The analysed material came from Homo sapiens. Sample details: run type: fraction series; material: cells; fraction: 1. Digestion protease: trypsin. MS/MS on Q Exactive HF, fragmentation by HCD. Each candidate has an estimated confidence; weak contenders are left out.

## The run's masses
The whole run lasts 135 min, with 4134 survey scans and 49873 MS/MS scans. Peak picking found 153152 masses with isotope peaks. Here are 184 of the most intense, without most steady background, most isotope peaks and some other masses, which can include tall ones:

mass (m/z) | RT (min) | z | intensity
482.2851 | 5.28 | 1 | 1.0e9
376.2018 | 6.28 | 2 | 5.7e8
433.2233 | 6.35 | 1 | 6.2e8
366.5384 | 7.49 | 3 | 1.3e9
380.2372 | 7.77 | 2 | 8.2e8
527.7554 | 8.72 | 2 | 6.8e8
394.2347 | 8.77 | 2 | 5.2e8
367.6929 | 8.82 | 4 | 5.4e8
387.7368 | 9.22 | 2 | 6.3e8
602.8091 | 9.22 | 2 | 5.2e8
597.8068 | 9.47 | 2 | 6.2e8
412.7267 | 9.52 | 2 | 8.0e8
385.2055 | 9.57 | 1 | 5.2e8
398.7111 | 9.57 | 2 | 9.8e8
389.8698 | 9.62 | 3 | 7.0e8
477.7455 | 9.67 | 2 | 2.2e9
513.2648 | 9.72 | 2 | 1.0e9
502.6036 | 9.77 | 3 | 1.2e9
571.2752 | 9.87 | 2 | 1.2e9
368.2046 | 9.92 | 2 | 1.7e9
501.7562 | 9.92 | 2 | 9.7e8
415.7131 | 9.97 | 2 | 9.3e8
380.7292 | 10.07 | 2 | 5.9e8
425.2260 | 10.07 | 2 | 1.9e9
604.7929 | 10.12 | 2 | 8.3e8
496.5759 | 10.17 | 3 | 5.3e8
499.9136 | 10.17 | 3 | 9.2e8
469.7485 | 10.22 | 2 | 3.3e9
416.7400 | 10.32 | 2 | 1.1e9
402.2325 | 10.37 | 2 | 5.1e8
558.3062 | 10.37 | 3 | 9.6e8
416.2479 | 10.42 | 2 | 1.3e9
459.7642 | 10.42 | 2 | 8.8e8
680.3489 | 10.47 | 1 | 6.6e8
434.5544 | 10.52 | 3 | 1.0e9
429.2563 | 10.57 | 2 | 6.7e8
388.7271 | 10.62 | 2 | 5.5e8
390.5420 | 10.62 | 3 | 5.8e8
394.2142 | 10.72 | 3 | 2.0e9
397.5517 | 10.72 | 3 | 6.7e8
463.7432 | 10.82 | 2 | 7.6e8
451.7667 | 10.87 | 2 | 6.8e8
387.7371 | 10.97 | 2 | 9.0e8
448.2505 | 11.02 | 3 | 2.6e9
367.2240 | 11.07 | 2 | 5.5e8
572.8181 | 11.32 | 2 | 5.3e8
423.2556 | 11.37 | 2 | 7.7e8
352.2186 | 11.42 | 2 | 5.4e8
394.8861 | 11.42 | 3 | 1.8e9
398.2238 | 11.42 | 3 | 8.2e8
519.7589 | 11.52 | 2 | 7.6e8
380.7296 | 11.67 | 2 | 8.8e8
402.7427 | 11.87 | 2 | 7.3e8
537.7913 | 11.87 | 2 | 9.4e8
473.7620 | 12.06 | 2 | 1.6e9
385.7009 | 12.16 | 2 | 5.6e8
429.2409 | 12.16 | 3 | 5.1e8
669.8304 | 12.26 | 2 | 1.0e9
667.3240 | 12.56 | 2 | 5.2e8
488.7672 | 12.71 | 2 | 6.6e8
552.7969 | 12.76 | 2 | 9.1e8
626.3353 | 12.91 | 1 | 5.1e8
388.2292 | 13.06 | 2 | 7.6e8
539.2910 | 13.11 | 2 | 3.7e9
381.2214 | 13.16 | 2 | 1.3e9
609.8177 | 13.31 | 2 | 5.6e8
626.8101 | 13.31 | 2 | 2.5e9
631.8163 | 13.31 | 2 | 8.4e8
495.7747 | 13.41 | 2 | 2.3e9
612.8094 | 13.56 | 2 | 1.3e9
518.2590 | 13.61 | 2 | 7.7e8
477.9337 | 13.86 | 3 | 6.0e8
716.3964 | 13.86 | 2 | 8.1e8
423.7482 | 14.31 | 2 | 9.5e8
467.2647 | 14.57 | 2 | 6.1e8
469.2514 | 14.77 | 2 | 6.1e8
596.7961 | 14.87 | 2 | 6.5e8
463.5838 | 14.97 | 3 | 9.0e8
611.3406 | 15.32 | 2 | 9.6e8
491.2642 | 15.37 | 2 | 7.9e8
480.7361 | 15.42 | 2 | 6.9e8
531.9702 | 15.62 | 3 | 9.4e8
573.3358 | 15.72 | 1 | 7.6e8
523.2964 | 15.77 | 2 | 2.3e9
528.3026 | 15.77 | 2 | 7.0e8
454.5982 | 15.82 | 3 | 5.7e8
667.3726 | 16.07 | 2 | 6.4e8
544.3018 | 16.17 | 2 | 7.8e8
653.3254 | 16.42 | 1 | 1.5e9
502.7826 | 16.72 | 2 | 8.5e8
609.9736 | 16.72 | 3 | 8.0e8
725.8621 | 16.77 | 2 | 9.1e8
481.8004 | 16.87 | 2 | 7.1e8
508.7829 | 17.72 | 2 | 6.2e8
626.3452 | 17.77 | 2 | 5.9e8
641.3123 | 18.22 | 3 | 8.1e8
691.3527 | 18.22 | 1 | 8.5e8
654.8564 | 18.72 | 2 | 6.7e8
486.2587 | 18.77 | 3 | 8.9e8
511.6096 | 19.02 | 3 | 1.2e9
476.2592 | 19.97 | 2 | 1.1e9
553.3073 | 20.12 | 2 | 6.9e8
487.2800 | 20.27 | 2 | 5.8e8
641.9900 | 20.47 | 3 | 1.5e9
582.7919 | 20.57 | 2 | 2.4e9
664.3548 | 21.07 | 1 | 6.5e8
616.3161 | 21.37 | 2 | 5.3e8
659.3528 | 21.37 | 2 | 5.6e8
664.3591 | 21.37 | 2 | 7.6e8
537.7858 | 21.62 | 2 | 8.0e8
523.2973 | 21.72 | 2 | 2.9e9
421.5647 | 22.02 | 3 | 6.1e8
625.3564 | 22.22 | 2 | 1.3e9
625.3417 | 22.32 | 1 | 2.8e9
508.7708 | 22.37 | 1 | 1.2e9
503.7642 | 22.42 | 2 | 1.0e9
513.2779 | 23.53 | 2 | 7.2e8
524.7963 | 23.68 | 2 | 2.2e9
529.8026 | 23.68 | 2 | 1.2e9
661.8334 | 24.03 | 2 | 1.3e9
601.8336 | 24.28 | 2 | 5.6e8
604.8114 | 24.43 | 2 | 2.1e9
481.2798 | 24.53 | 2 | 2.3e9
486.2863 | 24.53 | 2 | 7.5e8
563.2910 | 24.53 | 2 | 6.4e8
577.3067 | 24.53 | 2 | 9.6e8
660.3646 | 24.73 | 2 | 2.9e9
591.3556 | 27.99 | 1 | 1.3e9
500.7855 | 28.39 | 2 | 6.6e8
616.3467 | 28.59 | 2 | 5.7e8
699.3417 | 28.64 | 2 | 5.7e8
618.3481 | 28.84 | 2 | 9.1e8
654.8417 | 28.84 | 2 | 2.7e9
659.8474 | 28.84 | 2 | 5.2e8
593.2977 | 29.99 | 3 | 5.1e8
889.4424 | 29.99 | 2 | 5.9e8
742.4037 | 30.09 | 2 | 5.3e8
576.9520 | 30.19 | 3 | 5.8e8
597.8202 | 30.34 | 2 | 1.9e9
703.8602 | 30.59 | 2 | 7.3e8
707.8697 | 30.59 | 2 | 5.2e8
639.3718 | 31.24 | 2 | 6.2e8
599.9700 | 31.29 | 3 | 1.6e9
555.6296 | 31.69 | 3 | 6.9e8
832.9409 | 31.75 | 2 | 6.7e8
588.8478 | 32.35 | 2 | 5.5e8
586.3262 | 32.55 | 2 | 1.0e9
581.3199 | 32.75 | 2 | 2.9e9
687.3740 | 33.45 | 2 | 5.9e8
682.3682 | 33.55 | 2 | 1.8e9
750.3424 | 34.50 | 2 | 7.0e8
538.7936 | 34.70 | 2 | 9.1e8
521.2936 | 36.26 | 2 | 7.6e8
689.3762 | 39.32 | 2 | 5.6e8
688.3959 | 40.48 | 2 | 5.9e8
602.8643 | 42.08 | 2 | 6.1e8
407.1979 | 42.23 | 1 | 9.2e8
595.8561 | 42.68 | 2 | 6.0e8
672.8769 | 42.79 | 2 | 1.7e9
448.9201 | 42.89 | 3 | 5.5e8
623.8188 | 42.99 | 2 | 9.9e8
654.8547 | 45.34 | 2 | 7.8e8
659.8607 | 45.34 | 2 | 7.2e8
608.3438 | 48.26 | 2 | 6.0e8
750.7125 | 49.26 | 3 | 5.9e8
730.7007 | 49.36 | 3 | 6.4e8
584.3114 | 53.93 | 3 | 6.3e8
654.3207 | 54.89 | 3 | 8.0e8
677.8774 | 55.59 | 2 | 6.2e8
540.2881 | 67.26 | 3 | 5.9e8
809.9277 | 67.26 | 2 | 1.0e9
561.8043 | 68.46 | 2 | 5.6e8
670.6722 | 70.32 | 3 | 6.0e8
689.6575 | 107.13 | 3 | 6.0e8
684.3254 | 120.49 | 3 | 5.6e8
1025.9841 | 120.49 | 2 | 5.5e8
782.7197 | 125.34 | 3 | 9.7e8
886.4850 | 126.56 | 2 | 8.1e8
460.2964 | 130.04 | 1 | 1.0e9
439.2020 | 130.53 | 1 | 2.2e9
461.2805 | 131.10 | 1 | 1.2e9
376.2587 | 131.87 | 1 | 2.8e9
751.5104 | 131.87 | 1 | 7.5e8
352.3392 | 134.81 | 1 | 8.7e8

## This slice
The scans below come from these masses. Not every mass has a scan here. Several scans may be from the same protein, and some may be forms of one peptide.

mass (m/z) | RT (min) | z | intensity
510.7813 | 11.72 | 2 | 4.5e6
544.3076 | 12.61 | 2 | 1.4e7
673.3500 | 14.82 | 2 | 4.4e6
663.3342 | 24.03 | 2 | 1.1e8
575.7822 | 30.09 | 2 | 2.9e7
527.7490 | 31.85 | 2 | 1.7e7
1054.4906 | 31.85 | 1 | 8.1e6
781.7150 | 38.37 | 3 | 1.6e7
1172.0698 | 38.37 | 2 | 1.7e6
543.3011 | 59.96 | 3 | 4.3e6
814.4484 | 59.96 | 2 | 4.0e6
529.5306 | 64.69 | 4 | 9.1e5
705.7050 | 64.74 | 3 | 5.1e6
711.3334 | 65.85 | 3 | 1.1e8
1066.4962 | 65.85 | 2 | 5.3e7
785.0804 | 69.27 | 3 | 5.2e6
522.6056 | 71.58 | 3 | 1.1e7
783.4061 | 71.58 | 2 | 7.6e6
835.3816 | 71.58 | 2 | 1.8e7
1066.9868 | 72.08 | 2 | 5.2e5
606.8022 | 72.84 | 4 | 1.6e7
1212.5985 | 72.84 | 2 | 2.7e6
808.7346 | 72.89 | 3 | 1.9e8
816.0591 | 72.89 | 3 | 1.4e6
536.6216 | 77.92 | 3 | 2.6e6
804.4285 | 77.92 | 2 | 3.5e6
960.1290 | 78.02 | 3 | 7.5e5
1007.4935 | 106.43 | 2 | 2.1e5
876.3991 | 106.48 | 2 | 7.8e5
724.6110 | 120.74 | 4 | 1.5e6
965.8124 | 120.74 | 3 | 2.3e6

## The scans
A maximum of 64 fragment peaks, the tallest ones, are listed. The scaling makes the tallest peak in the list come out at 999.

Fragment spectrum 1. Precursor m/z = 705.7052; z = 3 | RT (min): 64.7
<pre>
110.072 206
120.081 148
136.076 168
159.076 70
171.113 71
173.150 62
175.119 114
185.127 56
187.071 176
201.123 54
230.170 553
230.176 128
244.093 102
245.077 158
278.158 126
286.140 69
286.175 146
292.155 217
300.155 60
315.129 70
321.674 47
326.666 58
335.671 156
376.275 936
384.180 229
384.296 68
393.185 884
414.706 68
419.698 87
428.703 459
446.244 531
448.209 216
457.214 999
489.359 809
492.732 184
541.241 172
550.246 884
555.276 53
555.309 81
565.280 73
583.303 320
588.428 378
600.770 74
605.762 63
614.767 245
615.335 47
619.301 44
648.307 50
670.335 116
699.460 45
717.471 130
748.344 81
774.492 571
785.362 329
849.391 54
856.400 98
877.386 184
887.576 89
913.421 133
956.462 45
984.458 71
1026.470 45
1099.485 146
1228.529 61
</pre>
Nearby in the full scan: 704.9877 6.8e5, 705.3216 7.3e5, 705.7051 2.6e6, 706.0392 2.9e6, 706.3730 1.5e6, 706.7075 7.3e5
What each peak is: immonium H (110.07), internal DA-CO (159.08), internal LG (171.11), internal DA (187.07), tag ion (230.17), internal DAG (244.09), internal DE (245.08), internal GEV (286.14), b3++ (292.16), internal ELG (300.16), internal DAGA (315.13), b4-H2O++ (326.67), b4++ (335.67), y1 (376.28), b5-H2O++ (384.18), b5++ (393.19), b6-H2O++ (419.70), b6++ (428.70), b2 (446.24), b7-H2O++ (448.21), b7++ (457.21), y2 (489.36), b8++ (492.73), b9-H2O++ (541.24), b9++ (550.25), a3 (555.31), b3 (583.30), y3 (588.43), b10-H2O++ (605.76), b10++ (614.77), b4 (670.34), y4-H2O (699.46), y4 (717.47), y5 (774.49), b5 (785.36), b6 (856.40), y6 (887.58), b7 (913.42), a8 (956.46), b8 (984.46), b9 (1099.49), b10 (1228.53)
Possible peptides:
- (tmt)-TDHSDAGADELGEVIK(tmt) - 99%

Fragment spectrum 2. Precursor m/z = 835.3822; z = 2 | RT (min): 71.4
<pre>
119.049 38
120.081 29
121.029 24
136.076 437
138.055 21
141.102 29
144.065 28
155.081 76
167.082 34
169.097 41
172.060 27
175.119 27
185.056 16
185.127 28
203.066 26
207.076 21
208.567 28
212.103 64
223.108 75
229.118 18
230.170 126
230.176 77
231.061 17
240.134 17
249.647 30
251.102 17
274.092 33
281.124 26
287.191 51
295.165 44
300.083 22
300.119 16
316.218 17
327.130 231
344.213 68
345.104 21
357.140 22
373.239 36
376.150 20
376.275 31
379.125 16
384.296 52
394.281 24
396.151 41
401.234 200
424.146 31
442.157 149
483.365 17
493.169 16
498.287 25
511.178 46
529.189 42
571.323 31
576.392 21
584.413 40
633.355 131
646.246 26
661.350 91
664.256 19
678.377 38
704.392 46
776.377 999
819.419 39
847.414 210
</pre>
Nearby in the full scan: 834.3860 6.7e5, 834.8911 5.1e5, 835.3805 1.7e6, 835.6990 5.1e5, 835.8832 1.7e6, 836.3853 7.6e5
What each peak is: immonium Y (136.08), internal AP-CO (141.10), internal GP (155.08), internal AP (169.10), internal DS-H2O (185.06), internal DS (203.07), internal GGP (212.10), internal SY-CO (223.11), tag ion (230.17), internal DD (231.06), internal SY (251.10), b1 (287.19), y2 (295.17), a2 (316.22), internal PGGD (327.13), b2 (344.21), internal GGDD (345.10), a3 (373.24), internal PYD (376.15), b3 (401.23), internal PGGDD (442.16), b4 (498.29), internal PGGDDS (529.19), a5 (633.36), b5 (661.35), b6 (776.38), a7 (819.42), b7 (847.41)
Possible peptides:
- (tmt)-GGGPYDAPGGDDSYI - 99%

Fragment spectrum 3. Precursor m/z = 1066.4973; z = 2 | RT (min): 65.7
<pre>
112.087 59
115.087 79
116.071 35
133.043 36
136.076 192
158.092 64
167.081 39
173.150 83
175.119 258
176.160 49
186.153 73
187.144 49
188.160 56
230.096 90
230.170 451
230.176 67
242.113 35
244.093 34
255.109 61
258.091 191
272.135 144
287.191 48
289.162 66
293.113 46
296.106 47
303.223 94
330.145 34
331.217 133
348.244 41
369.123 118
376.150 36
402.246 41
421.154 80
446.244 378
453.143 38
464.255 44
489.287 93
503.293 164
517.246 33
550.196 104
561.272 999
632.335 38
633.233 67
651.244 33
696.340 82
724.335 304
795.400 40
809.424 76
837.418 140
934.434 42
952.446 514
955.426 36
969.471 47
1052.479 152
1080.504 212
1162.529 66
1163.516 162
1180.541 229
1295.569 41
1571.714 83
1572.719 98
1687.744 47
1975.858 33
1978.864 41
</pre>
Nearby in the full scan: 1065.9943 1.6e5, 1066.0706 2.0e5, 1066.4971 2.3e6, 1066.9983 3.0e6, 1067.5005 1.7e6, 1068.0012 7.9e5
What each peak is: immonium R-NH3 (112.09), immonium C(cam) (133.04), immonium Y (136.08), y1-NH3 (158.09), y1 (175.12), internal PC(cam)-CO (230.10), tag ion (230.17), internal DQ (244.09), internal PC(cam) (258.09), y2-NH3 (272.14), y2 (289.16), internal YE (293.11), a1 (303.22), b1 (331.22), y3 (402.25), internal PC(cam)Y (421.15), b2 (446.24), internal C(cam)YE (453.14), y4 (503.29), internal PC(cam)YE (550.20), b3 (561.27), y5 (632.34), internal PC(cam)YET (651.24), a4 (696.34), b4 (724.34), y6 (795.40), a5 (809.42), b5 (837.42), b6-H2O (934.43), b6 (952.45), y7 (955.43), y8 (1052.48), b7 (1080.50), y9-H2O (1162.53), y9-NH3 (1163.52), y9 (1180.54), y10 (1295.57), y12 (1571.71), y12 M+1 (1572.72)
Possible peptides:
- (tmt)-TDDYLDQPC(cam)YETINR - 99%

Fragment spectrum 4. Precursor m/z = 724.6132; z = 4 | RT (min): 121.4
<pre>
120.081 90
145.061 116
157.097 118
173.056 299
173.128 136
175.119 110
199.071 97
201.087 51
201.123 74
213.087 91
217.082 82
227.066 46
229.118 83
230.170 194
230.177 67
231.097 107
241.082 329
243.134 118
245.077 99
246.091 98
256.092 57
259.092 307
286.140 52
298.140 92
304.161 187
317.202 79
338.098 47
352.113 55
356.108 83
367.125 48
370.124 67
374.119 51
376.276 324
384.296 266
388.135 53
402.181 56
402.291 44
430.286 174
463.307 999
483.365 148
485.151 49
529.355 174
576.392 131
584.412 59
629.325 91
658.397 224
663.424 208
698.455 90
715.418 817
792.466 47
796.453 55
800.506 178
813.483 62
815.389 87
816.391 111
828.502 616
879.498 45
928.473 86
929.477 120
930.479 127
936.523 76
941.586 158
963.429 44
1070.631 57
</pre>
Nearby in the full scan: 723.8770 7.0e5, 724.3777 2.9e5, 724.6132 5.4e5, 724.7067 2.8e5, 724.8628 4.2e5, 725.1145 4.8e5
What each peak is: internal GS (145.06), internal SI-CO (173.13), internal SE-H2O (199.07), internal SI (201.12), internal SE (217.08), internal ED-H2O (227.07), internal VE (229.12), tag ion (230.17), internal EE-CO (231.10), internal EE-H2O (241.08), internal IE (243.13), internal ED (245.08), internal EE (259.09), internal VEG (286.14), b1 (317.20), internal EED-H2O (356.11), internal EEE-H2O (370.12), internal EED (374.12), y1 (376.28), internal EEE (388.14), a2 (402.29), b2 (430.29), y2 (463.31), b3 (529.36), y3 (576.39), b4 (658.40), y4 (663.42), b5 (715.42), y5 (792.47), a6 (800.51), b6 (828.50), y6 (879.50), y7 (936.52), b7 (941.59), b8 (1070.63)
Possible peptides:
- (tmt)-SIVEGIIEEEEEDEEGSESISK(tmt) - 99%

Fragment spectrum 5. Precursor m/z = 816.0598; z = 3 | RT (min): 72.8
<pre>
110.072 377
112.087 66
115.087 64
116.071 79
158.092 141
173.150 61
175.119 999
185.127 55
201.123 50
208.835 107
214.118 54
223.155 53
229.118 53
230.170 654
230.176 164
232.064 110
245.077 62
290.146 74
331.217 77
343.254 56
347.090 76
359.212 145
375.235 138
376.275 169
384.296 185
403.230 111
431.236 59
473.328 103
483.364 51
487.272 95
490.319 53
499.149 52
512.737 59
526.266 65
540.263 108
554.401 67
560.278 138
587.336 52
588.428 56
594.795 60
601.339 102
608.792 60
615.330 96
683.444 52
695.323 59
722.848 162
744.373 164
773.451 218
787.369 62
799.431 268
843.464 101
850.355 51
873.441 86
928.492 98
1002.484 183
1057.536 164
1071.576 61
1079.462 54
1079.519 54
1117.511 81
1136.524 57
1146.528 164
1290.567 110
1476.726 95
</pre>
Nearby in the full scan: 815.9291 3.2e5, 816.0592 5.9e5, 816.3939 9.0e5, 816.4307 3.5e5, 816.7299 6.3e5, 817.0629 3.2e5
What each peak is: immonium H (110.07), immonium R-NH3 (112.09), y1-NH3 (158.09), y1 (175.12), internal AI (185.13), internal ID-CO (201.12), internal ID (229.12), tag ion (230.17), internal DE (245.08), y2 (290.15), a1 (331.22), b1 (359.21), y3 (403.23), b2 (487.27), a3 (587.34), b8++ (608.79), b3 (615.33), b10++ (722.85), b4 (744.37), b11++ (787.37), y7 (873.44), b6 (928.49), y8 (1002.48), b7 (1079.52), y9 (1117.51), b17++ (1136.52)
Possible peptides:
- (tmt)-EQQEAIEHIDEVQNEIDR plus a sodium ion in place of a proton (+21.982 Da), site not determined - 90%

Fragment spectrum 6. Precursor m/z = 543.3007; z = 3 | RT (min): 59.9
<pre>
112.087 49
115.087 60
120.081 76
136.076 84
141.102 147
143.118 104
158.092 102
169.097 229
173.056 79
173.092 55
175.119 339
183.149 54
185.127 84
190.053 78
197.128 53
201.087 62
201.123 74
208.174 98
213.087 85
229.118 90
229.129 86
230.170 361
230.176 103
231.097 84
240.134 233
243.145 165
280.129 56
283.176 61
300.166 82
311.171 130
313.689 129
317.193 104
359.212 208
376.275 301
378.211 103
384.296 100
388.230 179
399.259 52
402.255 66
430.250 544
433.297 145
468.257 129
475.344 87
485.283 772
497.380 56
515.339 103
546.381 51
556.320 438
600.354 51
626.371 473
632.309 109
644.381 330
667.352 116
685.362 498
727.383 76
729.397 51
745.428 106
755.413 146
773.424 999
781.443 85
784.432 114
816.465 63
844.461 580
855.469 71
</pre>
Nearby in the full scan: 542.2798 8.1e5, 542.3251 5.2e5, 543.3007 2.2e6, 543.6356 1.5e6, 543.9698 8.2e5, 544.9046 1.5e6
What each peak is: immonium R-NH3 (112.09), internal AP-CO (141.10), y1-NH3 (158.09), internal AP (169.10), internal EA-CO (173.09), y1 (175.12), internal AI (185.13), internal EA (201.09), internal VE-CO (201.12), internal TE-H2O (213.09), internal VE (229.12), y2-NH3 (229.13), tag ion (230.17), internal TE (231.10), internal APA (240.13), y5++ (243.15), y3-NH3 (300.17), internal APAA (311.17), y3 (317.19), b1 (359.21), y4 (388.23), a2 (402.26), b2 (430.25), y5-NH3 (468.26), y5 (485.28), a3 (515.34), y6 (556.32), b4-H2O (626.37), b4 (644.38), y7-H2O (667.35), y7 (685.36), a5 (745.43), b5-H2O (755.41), b5 (773.42), y8 (784.43), a6 (816.47), b6 (844.46), y9 (855.47)
Possible peptides:
- (tmt)-EAITEAVEAPAAAR - 99%

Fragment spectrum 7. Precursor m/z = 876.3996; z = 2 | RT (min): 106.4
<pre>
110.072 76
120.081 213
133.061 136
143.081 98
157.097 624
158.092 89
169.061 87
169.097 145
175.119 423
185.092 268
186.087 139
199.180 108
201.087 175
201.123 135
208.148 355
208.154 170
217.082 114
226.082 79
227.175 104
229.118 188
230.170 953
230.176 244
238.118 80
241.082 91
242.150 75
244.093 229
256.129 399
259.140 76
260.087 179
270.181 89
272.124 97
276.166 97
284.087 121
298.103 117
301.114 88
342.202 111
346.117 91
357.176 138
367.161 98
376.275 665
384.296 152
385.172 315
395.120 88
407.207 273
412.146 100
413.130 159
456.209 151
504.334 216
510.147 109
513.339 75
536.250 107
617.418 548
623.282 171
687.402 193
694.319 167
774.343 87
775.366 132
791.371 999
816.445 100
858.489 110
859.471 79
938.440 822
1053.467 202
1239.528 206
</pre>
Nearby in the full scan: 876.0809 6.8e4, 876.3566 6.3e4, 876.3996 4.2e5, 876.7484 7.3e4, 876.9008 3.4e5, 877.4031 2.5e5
What each peak is: none made
Possible peptides: none found

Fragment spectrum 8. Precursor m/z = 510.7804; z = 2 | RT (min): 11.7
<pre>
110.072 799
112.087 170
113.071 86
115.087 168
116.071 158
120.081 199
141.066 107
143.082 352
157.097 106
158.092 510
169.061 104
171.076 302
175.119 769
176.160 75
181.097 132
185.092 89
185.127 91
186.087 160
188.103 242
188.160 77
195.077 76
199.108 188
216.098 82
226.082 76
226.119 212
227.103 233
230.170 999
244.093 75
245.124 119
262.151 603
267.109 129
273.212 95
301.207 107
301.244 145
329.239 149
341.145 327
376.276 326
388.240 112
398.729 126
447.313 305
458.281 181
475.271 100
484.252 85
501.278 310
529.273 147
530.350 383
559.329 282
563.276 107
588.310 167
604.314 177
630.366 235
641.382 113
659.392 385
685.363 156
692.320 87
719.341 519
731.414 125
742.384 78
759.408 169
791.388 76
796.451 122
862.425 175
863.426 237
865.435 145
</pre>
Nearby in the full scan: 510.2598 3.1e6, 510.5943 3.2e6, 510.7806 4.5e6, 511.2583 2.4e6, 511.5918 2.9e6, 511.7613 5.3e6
What each peak is: immonium R-NH3 (112.09), y1-NH3 (158.09), y1 (175.12), tag ion (230.17), y2-NH3 (245.12), y2 (262.15), a1 (301.24), b1 (329.24), b2 (458.28), b3 (559.33), y5 (563.28), b4 (630.37), y6 (692.32), a5 (731.41), b5 (759.41)
Possible peptides:
- (tmt)-VETAESR - 99%

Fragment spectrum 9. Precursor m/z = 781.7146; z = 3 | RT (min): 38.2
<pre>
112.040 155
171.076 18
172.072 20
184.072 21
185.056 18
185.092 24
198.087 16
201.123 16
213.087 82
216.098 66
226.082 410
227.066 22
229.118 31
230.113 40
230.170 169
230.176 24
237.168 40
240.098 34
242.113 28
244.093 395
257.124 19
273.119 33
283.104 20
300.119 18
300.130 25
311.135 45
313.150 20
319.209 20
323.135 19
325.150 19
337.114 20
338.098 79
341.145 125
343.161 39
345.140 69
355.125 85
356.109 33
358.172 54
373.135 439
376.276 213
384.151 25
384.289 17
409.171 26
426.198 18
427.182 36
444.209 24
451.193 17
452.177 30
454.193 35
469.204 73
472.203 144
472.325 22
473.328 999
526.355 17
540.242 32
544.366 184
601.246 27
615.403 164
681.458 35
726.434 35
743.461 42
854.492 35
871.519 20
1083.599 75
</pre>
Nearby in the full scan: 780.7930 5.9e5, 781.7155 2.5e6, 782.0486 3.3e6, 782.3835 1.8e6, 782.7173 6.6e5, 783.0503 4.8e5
What each peak is: internal NG (172.07), internal PD-CO (185.09), internal EV-CO (201.12), internal PD (213.09), a2 (216.10), b2-H2O (226.08), b2-NH3 (227.07), internal EV (229.12), tag ion (230.17), y2++ (237.17), b2 (244.09), internal QQ (257.12), internal TNG (273.12), internal NGQ (300.13), internal NEV-H2O (325.15), internal QPD (341.15), internal NEV (343.16), a3 (345.14), b3-H2O (355.13), b3-NH3 (356.11), b3 (373.14), y1 (376.28), a4 (444.21), b4-H2O (454.19), internal QPDQ (469.20), b4 (472.20), y2 (473.33), y3-H2O (526.36), internal PDQQA (540.24), y3 (544.37), b5 (601.25), y4 (615.40), y5-NH3 (726.43), y5 (743.46), y6-NH3 (854.49), y6 (871.52), y8 (1083.60)
Possible peptides:
- (ac)-SNEVETSATNGQPDQQAAPK(tmt) - 99%

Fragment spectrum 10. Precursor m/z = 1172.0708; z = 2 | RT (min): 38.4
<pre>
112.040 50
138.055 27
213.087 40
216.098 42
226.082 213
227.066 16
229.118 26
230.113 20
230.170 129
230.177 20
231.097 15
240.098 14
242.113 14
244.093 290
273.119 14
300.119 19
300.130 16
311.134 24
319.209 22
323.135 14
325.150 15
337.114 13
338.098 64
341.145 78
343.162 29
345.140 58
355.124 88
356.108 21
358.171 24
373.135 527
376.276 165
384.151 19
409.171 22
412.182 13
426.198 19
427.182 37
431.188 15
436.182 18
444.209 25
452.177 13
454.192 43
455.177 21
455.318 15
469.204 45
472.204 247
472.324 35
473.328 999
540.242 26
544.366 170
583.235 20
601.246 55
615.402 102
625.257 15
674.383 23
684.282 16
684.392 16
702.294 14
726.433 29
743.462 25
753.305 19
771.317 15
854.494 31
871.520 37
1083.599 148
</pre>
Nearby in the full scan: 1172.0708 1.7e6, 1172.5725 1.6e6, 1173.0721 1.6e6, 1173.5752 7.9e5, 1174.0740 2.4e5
Same neutral mass as scan 9, at another charge and at about the same time. Shared peaks include that scan's b5, y1, y2, y3, y4, y5, y6 and y8.
What each peak is: internal PD (213.09), a2 (216.10), b2-H2O (226.08), b2-NH3 (227.07), internal EV (229.12), tag ion (230.17), internal ET (231.10), b2 (244.09), internal TNG (273.12), internal NGQ (300.13), internal NEV-H2O (325.15), internal QPD (341.15), internal NEV (343.16), a3 (345.14), b3-H2O (355.12), b3-NH3 (356.11), b3 (373.14), y1 (376.28), a4 (444.21), b4-H2O (454.19), b4-NH3 (455.18), y2-H2O (455.32), internal QPDQ (469.20), b4 (472.20), y2 (473.33), internal PDQQA (540.24), y3 (544.37), b5-H2O (583.24), b5 (601.25), y4 (615.40), b6-H2O (684.28), b6 (702.29), y5-NH3 (726.43), y5 (743.46), b7-H2O (771.32), y6-NH3 (854.49), y6 (871.52), y8 (1083.60)
Possible peptides:
- (ac)-SNEVETSATNGQPDQQAAPK(tmt) - 99%

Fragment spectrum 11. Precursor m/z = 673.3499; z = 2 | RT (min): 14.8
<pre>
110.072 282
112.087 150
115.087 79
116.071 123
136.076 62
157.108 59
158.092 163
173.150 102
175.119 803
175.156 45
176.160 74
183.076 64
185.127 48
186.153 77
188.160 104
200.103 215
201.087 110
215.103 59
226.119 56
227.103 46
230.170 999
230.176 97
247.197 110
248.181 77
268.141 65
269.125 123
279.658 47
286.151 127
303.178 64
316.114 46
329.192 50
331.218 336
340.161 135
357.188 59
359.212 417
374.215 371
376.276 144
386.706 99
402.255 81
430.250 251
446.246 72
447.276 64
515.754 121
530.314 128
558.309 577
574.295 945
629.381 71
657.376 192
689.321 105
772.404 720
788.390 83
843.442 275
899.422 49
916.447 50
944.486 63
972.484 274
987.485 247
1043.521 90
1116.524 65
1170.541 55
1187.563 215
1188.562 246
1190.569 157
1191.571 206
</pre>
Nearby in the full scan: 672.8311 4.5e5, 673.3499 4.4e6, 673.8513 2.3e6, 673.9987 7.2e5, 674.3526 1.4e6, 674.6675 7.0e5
What each peak is: immonium R-NH3 (112.09), y1-H2O (157.11), y1-NH3 (158.09), y1 (175.12), internal AE-H2O (183.08), internal AQ (200.10), internal AE (201.09), internal VD (215.10), tag ion (230.17), y2-NH3 (286.15), y2 (303.18), internal DAE (316.11), a1 (331.22), y3-NH3 (357.19), b1 (359.21), y3 (374.22), a2 (402.26), b2 (430.25), a3 (530.31), b3 (558.31), y5 (574.30), a4 (629.38), b4 (657.38), y6 (689.32), b5 (772.40), y7 (788.39), b6 (843.44), y8-NH3 (899.42), y8 (916.45), a7 (944.49), b7 (972.48), y9 (987.49), b8 (1043.52)
Possible peptides:
- (tmt)-EAQVDAEAQR - 99%

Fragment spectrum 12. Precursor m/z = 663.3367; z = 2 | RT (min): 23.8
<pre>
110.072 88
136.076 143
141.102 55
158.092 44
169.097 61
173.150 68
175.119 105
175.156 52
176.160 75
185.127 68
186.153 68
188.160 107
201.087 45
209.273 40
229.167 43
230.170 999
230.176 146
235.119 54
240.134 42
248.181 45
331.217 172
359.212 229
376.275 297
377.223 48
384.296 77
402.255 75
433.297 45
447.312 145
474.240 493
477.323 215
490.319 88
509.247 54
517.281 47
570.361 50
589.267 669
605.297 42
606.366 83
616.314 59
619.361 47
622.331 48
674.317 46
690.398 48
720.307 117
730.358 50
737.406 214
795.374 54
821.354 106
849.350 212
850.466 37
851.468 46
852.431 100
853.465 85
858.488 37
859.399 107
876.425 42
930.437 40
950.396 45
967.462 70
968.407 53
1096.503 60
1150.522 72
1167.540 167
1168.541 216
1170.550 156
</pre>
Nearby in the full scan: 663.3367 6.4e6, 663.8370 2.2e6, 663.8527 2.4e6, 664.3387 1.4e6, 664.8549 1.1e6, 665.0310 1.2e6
What each peak is: tag ion (230.17), a1 (331.22), b1 (359.21), y1 (376.28), b2 (474.24), y2 (477.32), b3 (589.27), y3 (606.37), b4 (720.31), y4 (737.41), a5 (821.35), b5 (849.35), y5 (852.43), b6 (950.40), y6 (967.46)
Possible peptides:
- (tmt)-EDDMETK(tmt) - 99%

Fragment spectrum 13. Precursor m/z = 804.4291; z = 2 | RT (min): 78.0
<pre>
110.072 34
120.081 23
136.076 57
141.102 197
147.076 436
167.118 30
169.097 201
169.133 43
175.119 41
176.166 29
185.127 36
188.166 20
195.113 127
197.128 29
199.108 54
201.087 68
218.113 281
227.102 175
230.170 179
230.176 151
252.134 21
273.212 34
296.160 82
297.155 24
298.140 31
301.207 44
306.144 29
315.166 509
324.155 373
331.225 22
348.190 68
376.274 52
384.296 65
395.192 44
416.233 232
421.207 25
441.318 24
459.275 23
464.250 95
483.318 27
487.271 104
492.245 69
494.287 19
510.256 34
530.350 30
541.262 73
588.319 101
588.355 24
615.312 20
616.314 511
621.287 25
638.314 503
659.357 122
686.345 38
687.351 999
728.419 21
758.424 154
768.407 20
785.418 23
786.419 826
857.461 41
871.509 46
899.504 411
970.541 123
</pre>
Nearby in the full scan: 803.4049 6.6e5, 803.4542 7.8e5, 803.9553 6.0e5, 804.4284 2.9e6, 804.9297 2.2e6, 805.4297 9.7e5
What each peak is: internal AP-CO (141.10), y1 (147.08), internal PP-CO (167.12), internal AP (169.10), internal LA (185.13), internal PP (195.11), internal PE-CO (199.11), y2-NH3 (201.09), y2 (218.11), internal PE (227.10), tag ion (230.17), a1 (273.21), y3-H2O (297.16), y3-NH3 (298.14), b1 (301.21), internal PPE-H2O (306.14), y3 (315.17), internal PPE (324.16), internal APPE (395.19), b2 (416.23), internal PPEP (421.21), a3 (459.28), b3 (487.27), internal PPEPA (492.25), y5 (541.26), a4 (588.32), b4 (616.31), y6-NH3 (621.29), y6 (638.31), a5 (659.36), b5 (687.35), a6 (758.42), b6-H2O (768.41), b6 (786.42), a7 (871.51), b7 (899.50), b8 (970.54)
Possible peptides:
- (tmt)-ADAEAVLAPPEPAQ - 99%

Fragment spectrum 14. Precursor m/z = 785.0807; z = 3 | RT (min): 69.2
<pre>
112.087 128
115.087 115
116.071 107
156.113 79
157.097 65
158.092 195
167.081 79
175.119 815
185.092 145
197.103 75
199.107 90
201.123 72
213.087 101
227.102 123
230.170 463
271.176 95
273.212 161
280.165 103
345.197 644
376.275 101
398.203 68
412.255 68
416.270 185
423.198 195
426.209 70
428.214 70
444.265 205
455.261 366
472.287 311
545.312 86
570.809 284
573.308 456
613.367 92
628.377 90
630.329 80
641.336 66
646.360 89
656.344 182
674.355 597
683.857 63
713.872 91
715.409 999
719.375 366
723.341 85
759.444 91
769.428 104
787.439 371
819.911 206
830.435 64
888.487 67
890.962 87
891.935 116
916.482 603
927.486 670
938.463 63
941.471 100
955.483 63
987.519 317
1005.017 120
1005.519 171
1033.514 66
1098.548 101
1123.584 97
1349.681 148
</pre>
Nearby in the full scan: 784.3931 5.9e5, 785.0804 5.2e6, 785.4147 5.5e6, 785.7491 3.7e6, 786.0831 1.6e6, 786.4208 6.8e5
What each peak is: immonium R-NH3 (112.09), internal GV (157.10), y1-NH3 (158.09), internal PS-H2O (167.08), y1 (175.12), internal PS (185.09), internal PE-CO (199.11), internal SL (201.12), internal PD (213.09), internal PE (227.10), tag ion (230.17), y2-NH3 (271.18), b1 (345.20), a2 (416.27), internal GRPD (426.21), b2 (444.27), y4-NH3 (455.26), y4 (472.29), a3 (545.31), y11++ (570.81), b3 (573.31), y6 (628.38), a4 (646.36), b4-H2O (656.34), b4 (674.36), y13++ (683.86), b11++ (713.87), y7 (715.41), y14++ (719.38), a5 (759.44), b5-H2O (769.43), b5 (787.44), b13++ (819.91), y8 (830.44), a6 (888.49), y17++ (890.96), b15++ (891.94), b6 (916.48), y9 (927.49), b16++ (941.47), y18++ (955.48), b7 (987.52), y19++ (1005.02), y19++ M+1 (1005.52), b18++ (1033.51), y11-NH3 (1123.58), y13-NH3 (1349.68)
Possible peptides:
- (tmt)-DVETLEAPEGRPDSGVPSLR - 99%

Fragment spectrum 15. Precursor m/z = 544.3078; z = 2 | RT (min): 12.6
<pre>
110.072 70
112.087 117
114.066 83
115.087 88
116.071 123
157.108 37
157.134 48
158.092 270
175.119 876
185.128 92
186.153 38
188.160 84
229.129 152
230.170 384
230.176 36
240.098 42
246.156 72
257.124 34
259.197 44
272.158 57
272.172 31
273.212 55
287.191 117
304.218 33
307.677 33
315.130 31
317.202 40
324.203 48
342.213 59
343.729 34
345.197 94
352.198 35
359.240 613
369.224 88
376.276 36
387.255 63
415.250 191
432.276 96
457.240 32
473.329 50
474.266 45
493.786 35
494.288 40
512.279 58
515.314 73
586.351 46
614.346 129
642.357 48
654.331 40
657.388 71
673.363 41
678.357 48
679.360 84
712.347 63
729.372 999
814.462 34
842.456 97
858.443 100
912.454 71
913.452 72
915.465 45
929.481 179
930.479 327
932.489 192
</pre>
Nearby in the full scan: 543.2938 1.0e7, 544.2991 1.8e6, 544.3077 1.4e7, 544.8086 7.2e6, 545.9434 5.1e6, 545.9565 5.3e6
What each peak is: immonium R-NH3 (112.09), y1-H2O (157.11), internal LA-CO (157.13), y1-NH3 (158.09), y1 (175.12), internal LA (185.13), y2-NH3 (229.13), tag ion (230.17), y2 (246.16), internal QQ (257.12), a1 (259.20), b1 (287.19), internal QAD (315.13), y3-NH3 (342.21), y3 (359.24), a2 (387.26), b2 (415.25), y4-NH3 (457.24), y4 (474.27), a3 (515.31), a4 (586.35), b4 (614.35), y6 (673.36), b5-NH3 (712.35), b5 (729.37), a6 (814.46), b6 (842.46)
Possible peptides:
- (tmt)-GQQADLAR - 99%

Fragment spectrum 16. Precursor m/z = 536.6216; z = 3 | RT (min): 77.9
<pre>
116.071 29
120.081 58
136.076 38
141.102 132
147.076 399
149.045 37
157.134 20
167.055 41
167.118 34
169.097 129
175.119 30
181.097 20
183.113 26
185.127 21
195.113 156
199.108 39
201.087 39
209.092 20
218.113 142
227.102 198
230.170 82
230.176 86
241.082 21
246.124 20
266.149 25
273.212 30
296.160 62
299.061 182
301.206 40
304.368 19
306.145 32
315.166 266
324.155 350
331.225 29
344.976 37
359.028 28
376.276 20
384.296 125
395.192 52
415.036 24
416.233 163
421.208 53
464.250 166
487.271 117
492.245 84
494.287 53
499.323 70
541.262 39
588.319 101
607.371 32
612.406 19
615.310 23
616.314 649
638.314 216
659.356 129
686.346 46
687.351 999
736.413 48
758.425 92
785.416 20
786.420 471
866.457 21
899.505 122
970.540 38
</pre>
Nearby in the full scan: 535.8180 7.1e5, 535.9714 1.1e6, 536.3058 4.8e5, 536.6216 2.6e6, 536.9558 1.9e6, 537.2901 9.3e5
The same neutral mass as scan 13, at another charge and at about the same time. Shared peaks include scan 13's b6, b7, b8, y1, y2, y3, y5 and y6.
What each peak is: internal AP-CO (141.10), y1 (147.08), internal LA-CO (157.13), internal PP-CO (167.12), internal AP (169.10), internal LA (185.13), internal PP (195.11), internal PE-CO (199.11), y2-NH3 (201.09), internal PE-H2O (209.09), y2 (218.11), internal PE (227.10), tag ion (230.17), internal APP (266.15), a1 (273.21), b1 (301.21), internal PPE-H2O (306.15), y3 (315.17), internal PPE (324.16), internal APPE (395.19), b2 (416.23), internal PPEP (421.21), b3 (487.27), internal PPEPA (492.25), y5 (541.26), a4 (588.32), b4 (616.31), y6 (638.31), a5 (659.36), b5 (687.35), a6 (758.43), b6 (786.42), b7 (899.51), b8 (970.54)
Possible peptides:
- (tmt)-ADAEAVLAPPEPAQ - 99%

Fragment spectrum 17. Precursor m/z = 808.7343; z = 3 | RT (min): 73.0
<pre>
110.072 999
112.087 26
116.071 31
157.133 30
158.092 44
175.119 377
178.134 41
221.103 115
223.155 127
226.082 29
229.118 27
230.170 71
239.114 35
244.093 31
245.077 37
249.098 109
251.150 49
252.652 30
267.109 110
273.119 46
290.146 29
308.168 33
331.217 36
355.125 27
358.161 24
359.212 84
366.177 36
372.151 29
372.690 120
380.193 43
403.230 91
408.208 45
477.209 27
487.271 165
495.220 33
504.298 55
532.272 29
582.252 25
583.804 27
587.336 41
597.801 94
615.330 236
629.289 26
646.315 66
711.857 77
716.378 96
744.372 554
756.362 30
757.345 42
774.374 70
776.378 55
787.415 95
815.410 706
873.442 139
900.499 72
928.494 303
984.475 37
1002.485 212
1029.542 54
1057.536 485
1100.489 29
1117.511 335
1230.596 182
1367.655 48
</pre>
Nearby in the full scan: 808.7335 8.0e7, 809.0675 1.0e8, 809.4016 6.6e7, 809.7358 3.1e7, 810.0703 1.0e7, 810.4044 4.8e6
Against scan 5, this peptide measures about 21.98 Da lighter. Recurring here: scan 5's b4, b6, y1, y2, y3, y7, y8 and y9. Shifted by that mass, divided by the ion's charge: that scan's b7 to 1057.54, b8++ to 597.80, b10++ to 711.86, b11++ to 776.38.
What each peak is: immonium H (110.07), immonium R-NH3 (112.09), y1-NH3 (158.09), y1 (175.12), internal HI-CO (223.16), internal NE-H2O (226.08), internal ID (229.12), tag ion (230.17), internal EH-CO (239.11), internal NE (244.09), internal DE (245.08), internal EH-H2O (249.10), internal HI (251.15), internal EH (267.11), y2-NH3 (273.12), y2 (290.15), a1 (331.22), internal IDE (358.16), b1 (359.21), internal HID (366.18), internal QNE (372.15), internal IEH (380.19), y3 (403.23), b2 (487.27), internal EHID (495.22), y4 (532.27), a3 (587.34), b8++ (597.80), b3 (615.33), y5-NH3 (629.29), y5 (646.32), b10++ (711.86), a4 (716.38), b4 (744.37), y6-H2O (756.36), y6-NH3 (757.35), y6 (774.37), b11++ (776.38), a5 (787.42), b5 (815.41), y7 (873.44), a6 (900.50), b6 (928.49), y8-H2O (984.48), y8 (1002.49), a7 (1029.54), b7 (1057.54), y9-NH3 (1100.49), y9 (1117.51), y10 (1230.60), y11 (1367.66)
Possible peptides:
- (tmt)-EQQEAIEHIDEVQNEIDR - 99%

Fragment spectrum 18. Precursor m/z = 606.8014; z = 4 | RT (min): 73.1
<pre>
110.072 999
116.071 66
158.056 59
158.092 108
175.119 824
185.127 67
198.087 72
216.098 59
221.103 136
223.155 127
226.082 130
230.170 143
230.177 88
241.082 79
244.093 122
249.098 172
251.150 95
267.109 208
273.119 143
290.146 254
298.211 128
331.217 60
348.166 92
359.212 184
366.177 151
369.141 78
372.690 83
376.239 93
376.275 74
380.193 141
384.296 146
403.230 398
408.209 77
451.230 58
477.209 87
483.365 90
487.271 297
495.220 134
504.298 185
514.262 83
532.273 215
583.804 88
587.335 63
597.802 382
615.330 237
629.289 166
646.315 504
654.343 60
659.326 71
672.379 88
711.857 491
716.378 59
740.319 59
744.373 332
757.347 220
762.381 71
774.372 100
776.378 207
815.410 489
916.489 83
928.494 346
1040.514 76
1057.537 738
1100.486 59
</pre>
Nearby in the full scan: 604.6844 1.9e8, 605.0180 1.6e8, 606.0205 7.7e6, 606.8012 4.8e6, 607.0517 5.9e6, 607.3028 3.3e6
Same neutral mass as scan 17, at another charge and at about the same time. Shared peaks include that scan's b10++, b11++, y1, y2, y3, y4, y5 and y6.
What each peak is: immonium H (110.07), y1-NH3 (158.09), y1 (175.12), internal AI (185.13), internal NE-CO (216.10), internal HI-CO (223.16), internal NE-H2O (226.08), tag ion (230.17), internal NE (244.09), internal EH-H2O (249.10), internal HI (251.15), internal EH (267.11), y2-NH3 (273.12), y2 (290.15), a1 (331.22), b1 (359.21), internal HID (366.18), internal IEH (380.19), y3 (403.23), internal AIEH (451.23), b2 (487.27), internal EHID (495.22), y4-H2O (514.26), y4 (532.27), a3 (587.34), b8++ (597.80), b3 (615.33), y5-NH3 (629.29), y5 (646.32), b9++ (654.34), b10++ (711.86), a4 (716.38), b4 (744.37), y6-NH3 (757.35), y6 (774.37), b11++ (776.38), b5 (815.41), b6 (928.49), b7-NH3 (1040.51), b7 (1057.54), y9-NH3 (1100.49)
Possible peptides:
- (tmt)-EQQEAIEHIDEVQNEIDR - 99%

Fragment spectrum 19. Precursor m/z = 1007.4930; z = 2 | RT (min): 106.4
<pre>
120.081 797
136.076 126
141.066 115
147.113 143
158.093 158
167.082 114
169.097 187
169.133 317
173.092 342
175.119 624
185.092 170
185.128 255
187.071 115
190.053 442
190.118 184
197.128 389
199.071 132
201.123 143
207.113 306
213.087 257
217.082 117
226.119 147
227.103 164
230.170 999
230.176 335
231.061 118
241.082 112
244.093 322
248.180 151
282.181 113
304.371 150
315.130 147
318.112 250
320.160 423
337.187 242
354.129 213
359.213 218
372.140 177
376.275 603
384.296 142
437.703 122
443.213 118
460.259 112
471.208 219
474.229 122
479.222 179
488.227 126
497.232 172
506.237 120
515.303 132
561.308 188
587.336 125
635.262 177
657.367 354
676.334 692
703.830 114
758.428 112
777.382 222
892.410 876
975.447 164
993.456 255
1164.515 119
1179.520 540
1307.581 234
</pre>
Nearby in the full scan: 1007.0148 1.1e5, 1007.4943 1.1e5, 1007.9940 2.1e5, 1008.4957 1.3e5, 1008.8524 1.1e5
What each peak is: none made
Possible peptides: not identified

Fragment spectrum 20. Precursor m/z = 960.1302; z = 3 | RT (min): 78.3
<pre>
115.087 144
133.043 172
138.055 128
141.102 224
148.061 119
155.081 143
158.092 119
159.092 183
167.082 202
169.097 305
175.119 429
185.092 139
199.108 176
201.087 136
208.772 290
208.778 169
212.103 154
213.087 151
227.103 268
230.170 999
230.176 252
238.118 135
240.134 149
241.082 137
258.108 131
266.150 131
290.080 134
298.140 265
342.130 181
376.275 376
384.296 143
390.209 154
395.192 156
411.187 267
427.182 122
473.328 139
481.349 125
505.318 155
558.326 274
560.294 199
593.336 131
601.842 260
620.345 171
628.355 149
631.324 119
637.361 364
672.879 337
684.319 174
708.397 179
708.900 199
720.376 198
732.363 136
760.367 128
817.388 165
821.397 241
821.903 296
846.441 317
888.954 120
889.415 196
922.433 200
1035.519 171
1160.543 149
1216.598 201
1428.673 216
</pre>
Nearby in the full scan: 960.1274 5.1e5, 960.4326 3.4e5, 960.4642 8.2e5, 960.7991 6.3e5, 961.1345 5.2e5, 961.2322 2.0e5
What each peak is: y1-NH3 (158.09), immonium W (159.09), y1 (175.12), tag ion (230.17), y4 (560.29), b4 (720.38), y14++ (821.40), y14++ M+1 (821.90), y7 (889.42), y16++ (922.43), b7 (1035.52), y10 (1216.60), y12 (1428.67)
Possible peptides:
- (tmt)-PYTETVDSDGRPDEVVAEEAWQR - 90%

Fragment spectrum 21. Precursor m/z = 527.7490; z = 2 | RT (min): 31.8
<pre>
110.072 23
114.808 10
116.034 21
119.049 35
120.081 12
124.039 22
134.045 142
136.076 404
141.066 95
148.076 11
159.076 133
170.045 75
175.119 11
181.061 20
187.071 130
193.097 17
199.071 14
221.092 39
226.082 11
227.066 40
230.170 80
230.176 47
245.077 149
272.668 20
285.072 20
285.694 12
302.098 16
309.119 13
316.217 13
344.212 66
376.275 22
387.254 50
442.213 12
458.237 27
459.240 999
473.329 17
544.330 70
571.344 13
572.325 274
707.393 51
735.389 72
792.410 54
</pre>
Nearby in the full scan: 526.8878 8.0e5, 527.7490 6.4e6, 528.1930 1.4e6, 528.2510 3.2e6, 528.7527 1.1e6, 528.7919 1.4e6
What each peak is: y1-H2O (116.03), y1 (134.05), immonium Y (136.08), internal GE-CO (159.08), internal GE (187.07), internal YG-CO (193.10), internal YG (221.09), tag ion (230.17), y2-H2O (245.08), y3-H2O (302.10), a1 (316.22), b1 (344.21), b2-NH3 (442.21), b2 (459.24), a3 (544.33), b3 (572.33), a4 (707.39), b4 (735.39), b5 (792.41)
Possible peptides:
- (tmt)-NDIYGED - 99%

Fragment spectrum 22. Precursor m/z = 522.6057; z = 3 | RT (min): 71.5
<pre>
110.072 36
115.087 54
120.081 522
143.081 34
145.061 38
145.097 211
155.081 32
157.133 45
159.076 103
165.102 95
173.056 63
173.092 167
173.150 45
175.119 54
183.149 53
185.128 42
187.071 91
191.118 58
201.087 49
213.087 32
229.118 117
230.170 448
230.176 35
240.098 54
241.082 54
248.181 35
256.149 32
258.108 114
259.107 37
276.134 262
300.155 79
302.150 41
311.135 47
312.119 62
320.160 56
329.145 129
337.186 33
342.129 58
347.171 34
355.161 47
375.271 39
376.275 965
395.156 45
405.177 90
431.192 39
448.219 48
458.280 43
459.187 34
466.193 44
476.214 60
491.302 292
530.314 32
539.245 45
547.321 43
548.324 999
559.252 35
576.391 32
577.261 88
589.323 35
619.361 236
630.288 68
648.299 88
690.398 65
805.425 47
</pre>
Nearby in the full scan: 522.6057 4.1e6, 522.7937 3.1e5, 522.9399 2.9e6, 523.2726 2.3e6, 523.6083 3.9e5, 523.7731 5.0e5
What each peak is: internal AA-CO (115.09), immonium F (120.08), internal AA (143.08), internal GD-CO (145.06), a2 (145.10), b2-H2O (155.08), internal AL-CO (157.13), internal DA-CO (159.08), internal GD (173.06), b2 (173.09), internal AL (185.13), internal DA (187.07), internal EA (201.09), internal LD (229.12), tag ion (230.17), internal QE-H2O (240.10), internal QE (258.11), internal FQ (276.13), internal ALD (300.16), b3-H2O (302.15), internal QEA-H2O (311.14), b3 (320.16), internal QEA (329.15), y5-NH3++ (337.19), internal AFQ (347.17), y1 (376.28), internal FQE (405.18), b4-NH3 (431.19), b4 (448.22), internal AFQE (476.21), y2 (491.30), y3-H2O (530.31), y3 (548.32), b5-H2O (559.25), b5 (577.26), y4 (619.36), b6-H2O (630.29), b6 (648.30), y5 (690.40), y6 (805.43)
Possible peptides:
- TAFQEALDAAGDK(tmt) - 99%

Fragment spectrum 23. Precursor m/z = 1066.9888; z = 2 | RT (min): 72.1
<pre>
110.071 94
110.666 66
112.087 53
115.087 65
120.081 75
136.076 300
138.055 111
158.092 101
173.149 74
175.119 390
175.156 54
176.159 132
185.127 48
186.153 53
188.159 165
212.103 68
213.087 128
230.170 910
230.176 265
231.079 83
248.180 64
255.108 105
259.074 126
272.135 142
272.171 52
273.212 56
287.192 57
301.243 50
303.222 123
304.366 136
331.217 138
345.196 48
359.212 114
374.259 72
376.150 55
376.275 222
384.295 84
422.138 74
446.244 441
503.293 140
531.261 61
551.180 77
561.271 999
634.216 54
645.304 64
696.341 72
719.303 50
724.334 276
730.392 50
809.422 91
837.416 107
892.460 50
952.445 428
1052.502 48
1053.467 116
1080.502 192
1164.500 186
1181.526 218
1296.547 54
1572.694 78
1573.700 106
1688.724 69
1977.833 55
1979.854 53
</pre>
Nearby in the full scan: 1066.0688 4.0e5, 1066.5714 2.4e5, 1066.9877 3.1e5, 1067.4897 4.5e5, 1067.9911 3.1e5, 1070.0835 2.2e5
What each peak is: none made
Possible peptides: no reliable match

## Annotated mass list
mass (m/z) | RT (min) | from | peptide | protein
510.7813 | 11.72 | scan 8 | (tmt)-VETAESR | RNF20
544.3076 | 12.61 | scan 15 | (tmt)-GQQADLAR | CDHR5
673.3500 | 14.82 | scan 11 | (tmt)-EAQVDAEAQR | PLCB3
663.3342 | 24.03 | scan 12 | (tmt)-EDDMETK(tmt) | PPME1
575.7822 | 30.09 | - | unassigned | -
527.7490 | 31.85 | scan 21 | (tmt)-NDIYGED | GDI2
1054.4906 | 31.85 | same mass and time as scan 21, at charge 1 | (tmt)-NDIYGED | GDI2
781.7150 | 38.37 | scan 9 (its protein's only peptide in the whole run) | (ac)-SNEVETSATNGQPDQQAAPK(tmt) | DAB2 (rests on one peptide)
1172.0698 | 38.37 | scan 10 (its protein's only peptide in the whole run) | (ac)-SNEVETSATNGQPDQQAAPK(tmt) | DAB2 (rests on one peptide)
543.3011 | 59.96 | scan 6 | (tmt)-EAITEAVEAPAAAR | ZGPAT
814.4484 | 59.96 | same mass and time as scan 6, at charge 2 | (tmt)-EAITEAVEAPAAAR | ZGPAT
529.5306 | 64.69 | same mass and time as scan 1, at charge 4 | (tmt)-TDHSDAGADELGEVIK(tmt) | SET
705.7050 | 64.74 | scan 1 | (tmt)-TDHSDAGADELGEVIK(tmt) | SET
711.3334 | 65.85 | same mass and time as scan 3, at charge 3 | (tmt)-TDDYLDQPC(cam)YETINR | GDI2
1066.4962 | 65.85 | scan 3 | (tmt)-TDDYLDQPC(cam)YETINR | GDI2
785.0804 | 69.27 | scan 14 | (tmt)-DVETLEAPEGRPDSGVPSLR | IRGQ
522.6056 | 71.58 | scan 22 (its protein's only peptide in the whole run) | TAFQEALDAAGDK(tmt) | TXN (rests on one peptide)
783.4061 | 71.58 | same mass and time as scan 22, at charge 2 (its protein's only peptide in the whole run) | TAFQEALDAAGDK(tmt) | TXN (rests on one peptide)
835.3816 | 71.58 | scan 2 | (tmt)-GGGPYDAPGGDDSYI | CDHR5
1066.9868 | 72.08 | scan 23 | unassigned | -
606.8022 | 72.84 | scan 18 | (tmt)-EQQEAIEHIDEVQNEIDR | SET (or a close relative)
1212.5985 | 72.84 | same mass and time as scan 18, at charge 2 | (tmt)-EQQEAIEHIDEVQNEIDR | SET (or a close relative)
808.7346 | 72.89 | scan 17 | (tmt)-EQQEAIEHIDEVQNEIDR | SET (or a close relative)
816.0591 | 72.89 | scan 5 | (tmt)-EQQEAIEHIDEVQNEIDR plus a sodium ion in place of a proton (+21.982 Da), site not determined | SET (or a close relative)
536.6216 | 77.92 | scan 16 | (tmt)-ADAEAVLAPPEPAQ | IRGQ
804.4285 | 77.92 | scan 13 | (tmt)-ADAEAVLAPPEPAQ | IRGQ
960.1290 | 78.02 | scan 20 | (tmt)-PYTETVDSDGRPDEVVAEEAWQR | USP19
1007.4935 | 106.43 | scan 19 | unassigned | -
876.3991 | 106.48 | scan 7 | unassigned | -
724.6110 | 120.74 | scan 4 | (tmt)-SIVEGIIEEEEEDEEGSESISK(tmt) | PPME1
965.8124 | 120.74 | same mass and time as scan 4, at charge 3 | (tmt)-SIVEGIIEEEEEDEEGSESISK(tmt) | PPME1

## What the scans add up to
- Scans 1, 5, 17 and 18: 2 peptides of Protein SET (SET, Q01105). These scans cover residues 40-57 and 207-222 of its 290 residues. 1 of the peptides could also come from a close relative.
- Scans 2 and 15: 2 peptides of Cadherin-related family member 5 (CDHR5, Q9HBB8). These scans cover residues 327-334 and 831-845 of its 845 residues.
- Scans 3 and 21: 2 peptides of Rab GDP dissociation inhibitor beta (GDI2, P50395). These scans cover residues 194-208 and 439-445 of its 445 residues.
- Scans 4 and 12: 2 peptides of Protein phosphatase methylesterase 1 (PPME1, Q9Y570). These scans cover residues 249-270 and 274-280 of its 386 residues.
- Scans 13, 14 and 16: 2 peptides of Immunity-related GTPase family Q protein (IRGQ, Q8WZA9). These scans cover residues 31-50 and 610-623 of its 623 residues.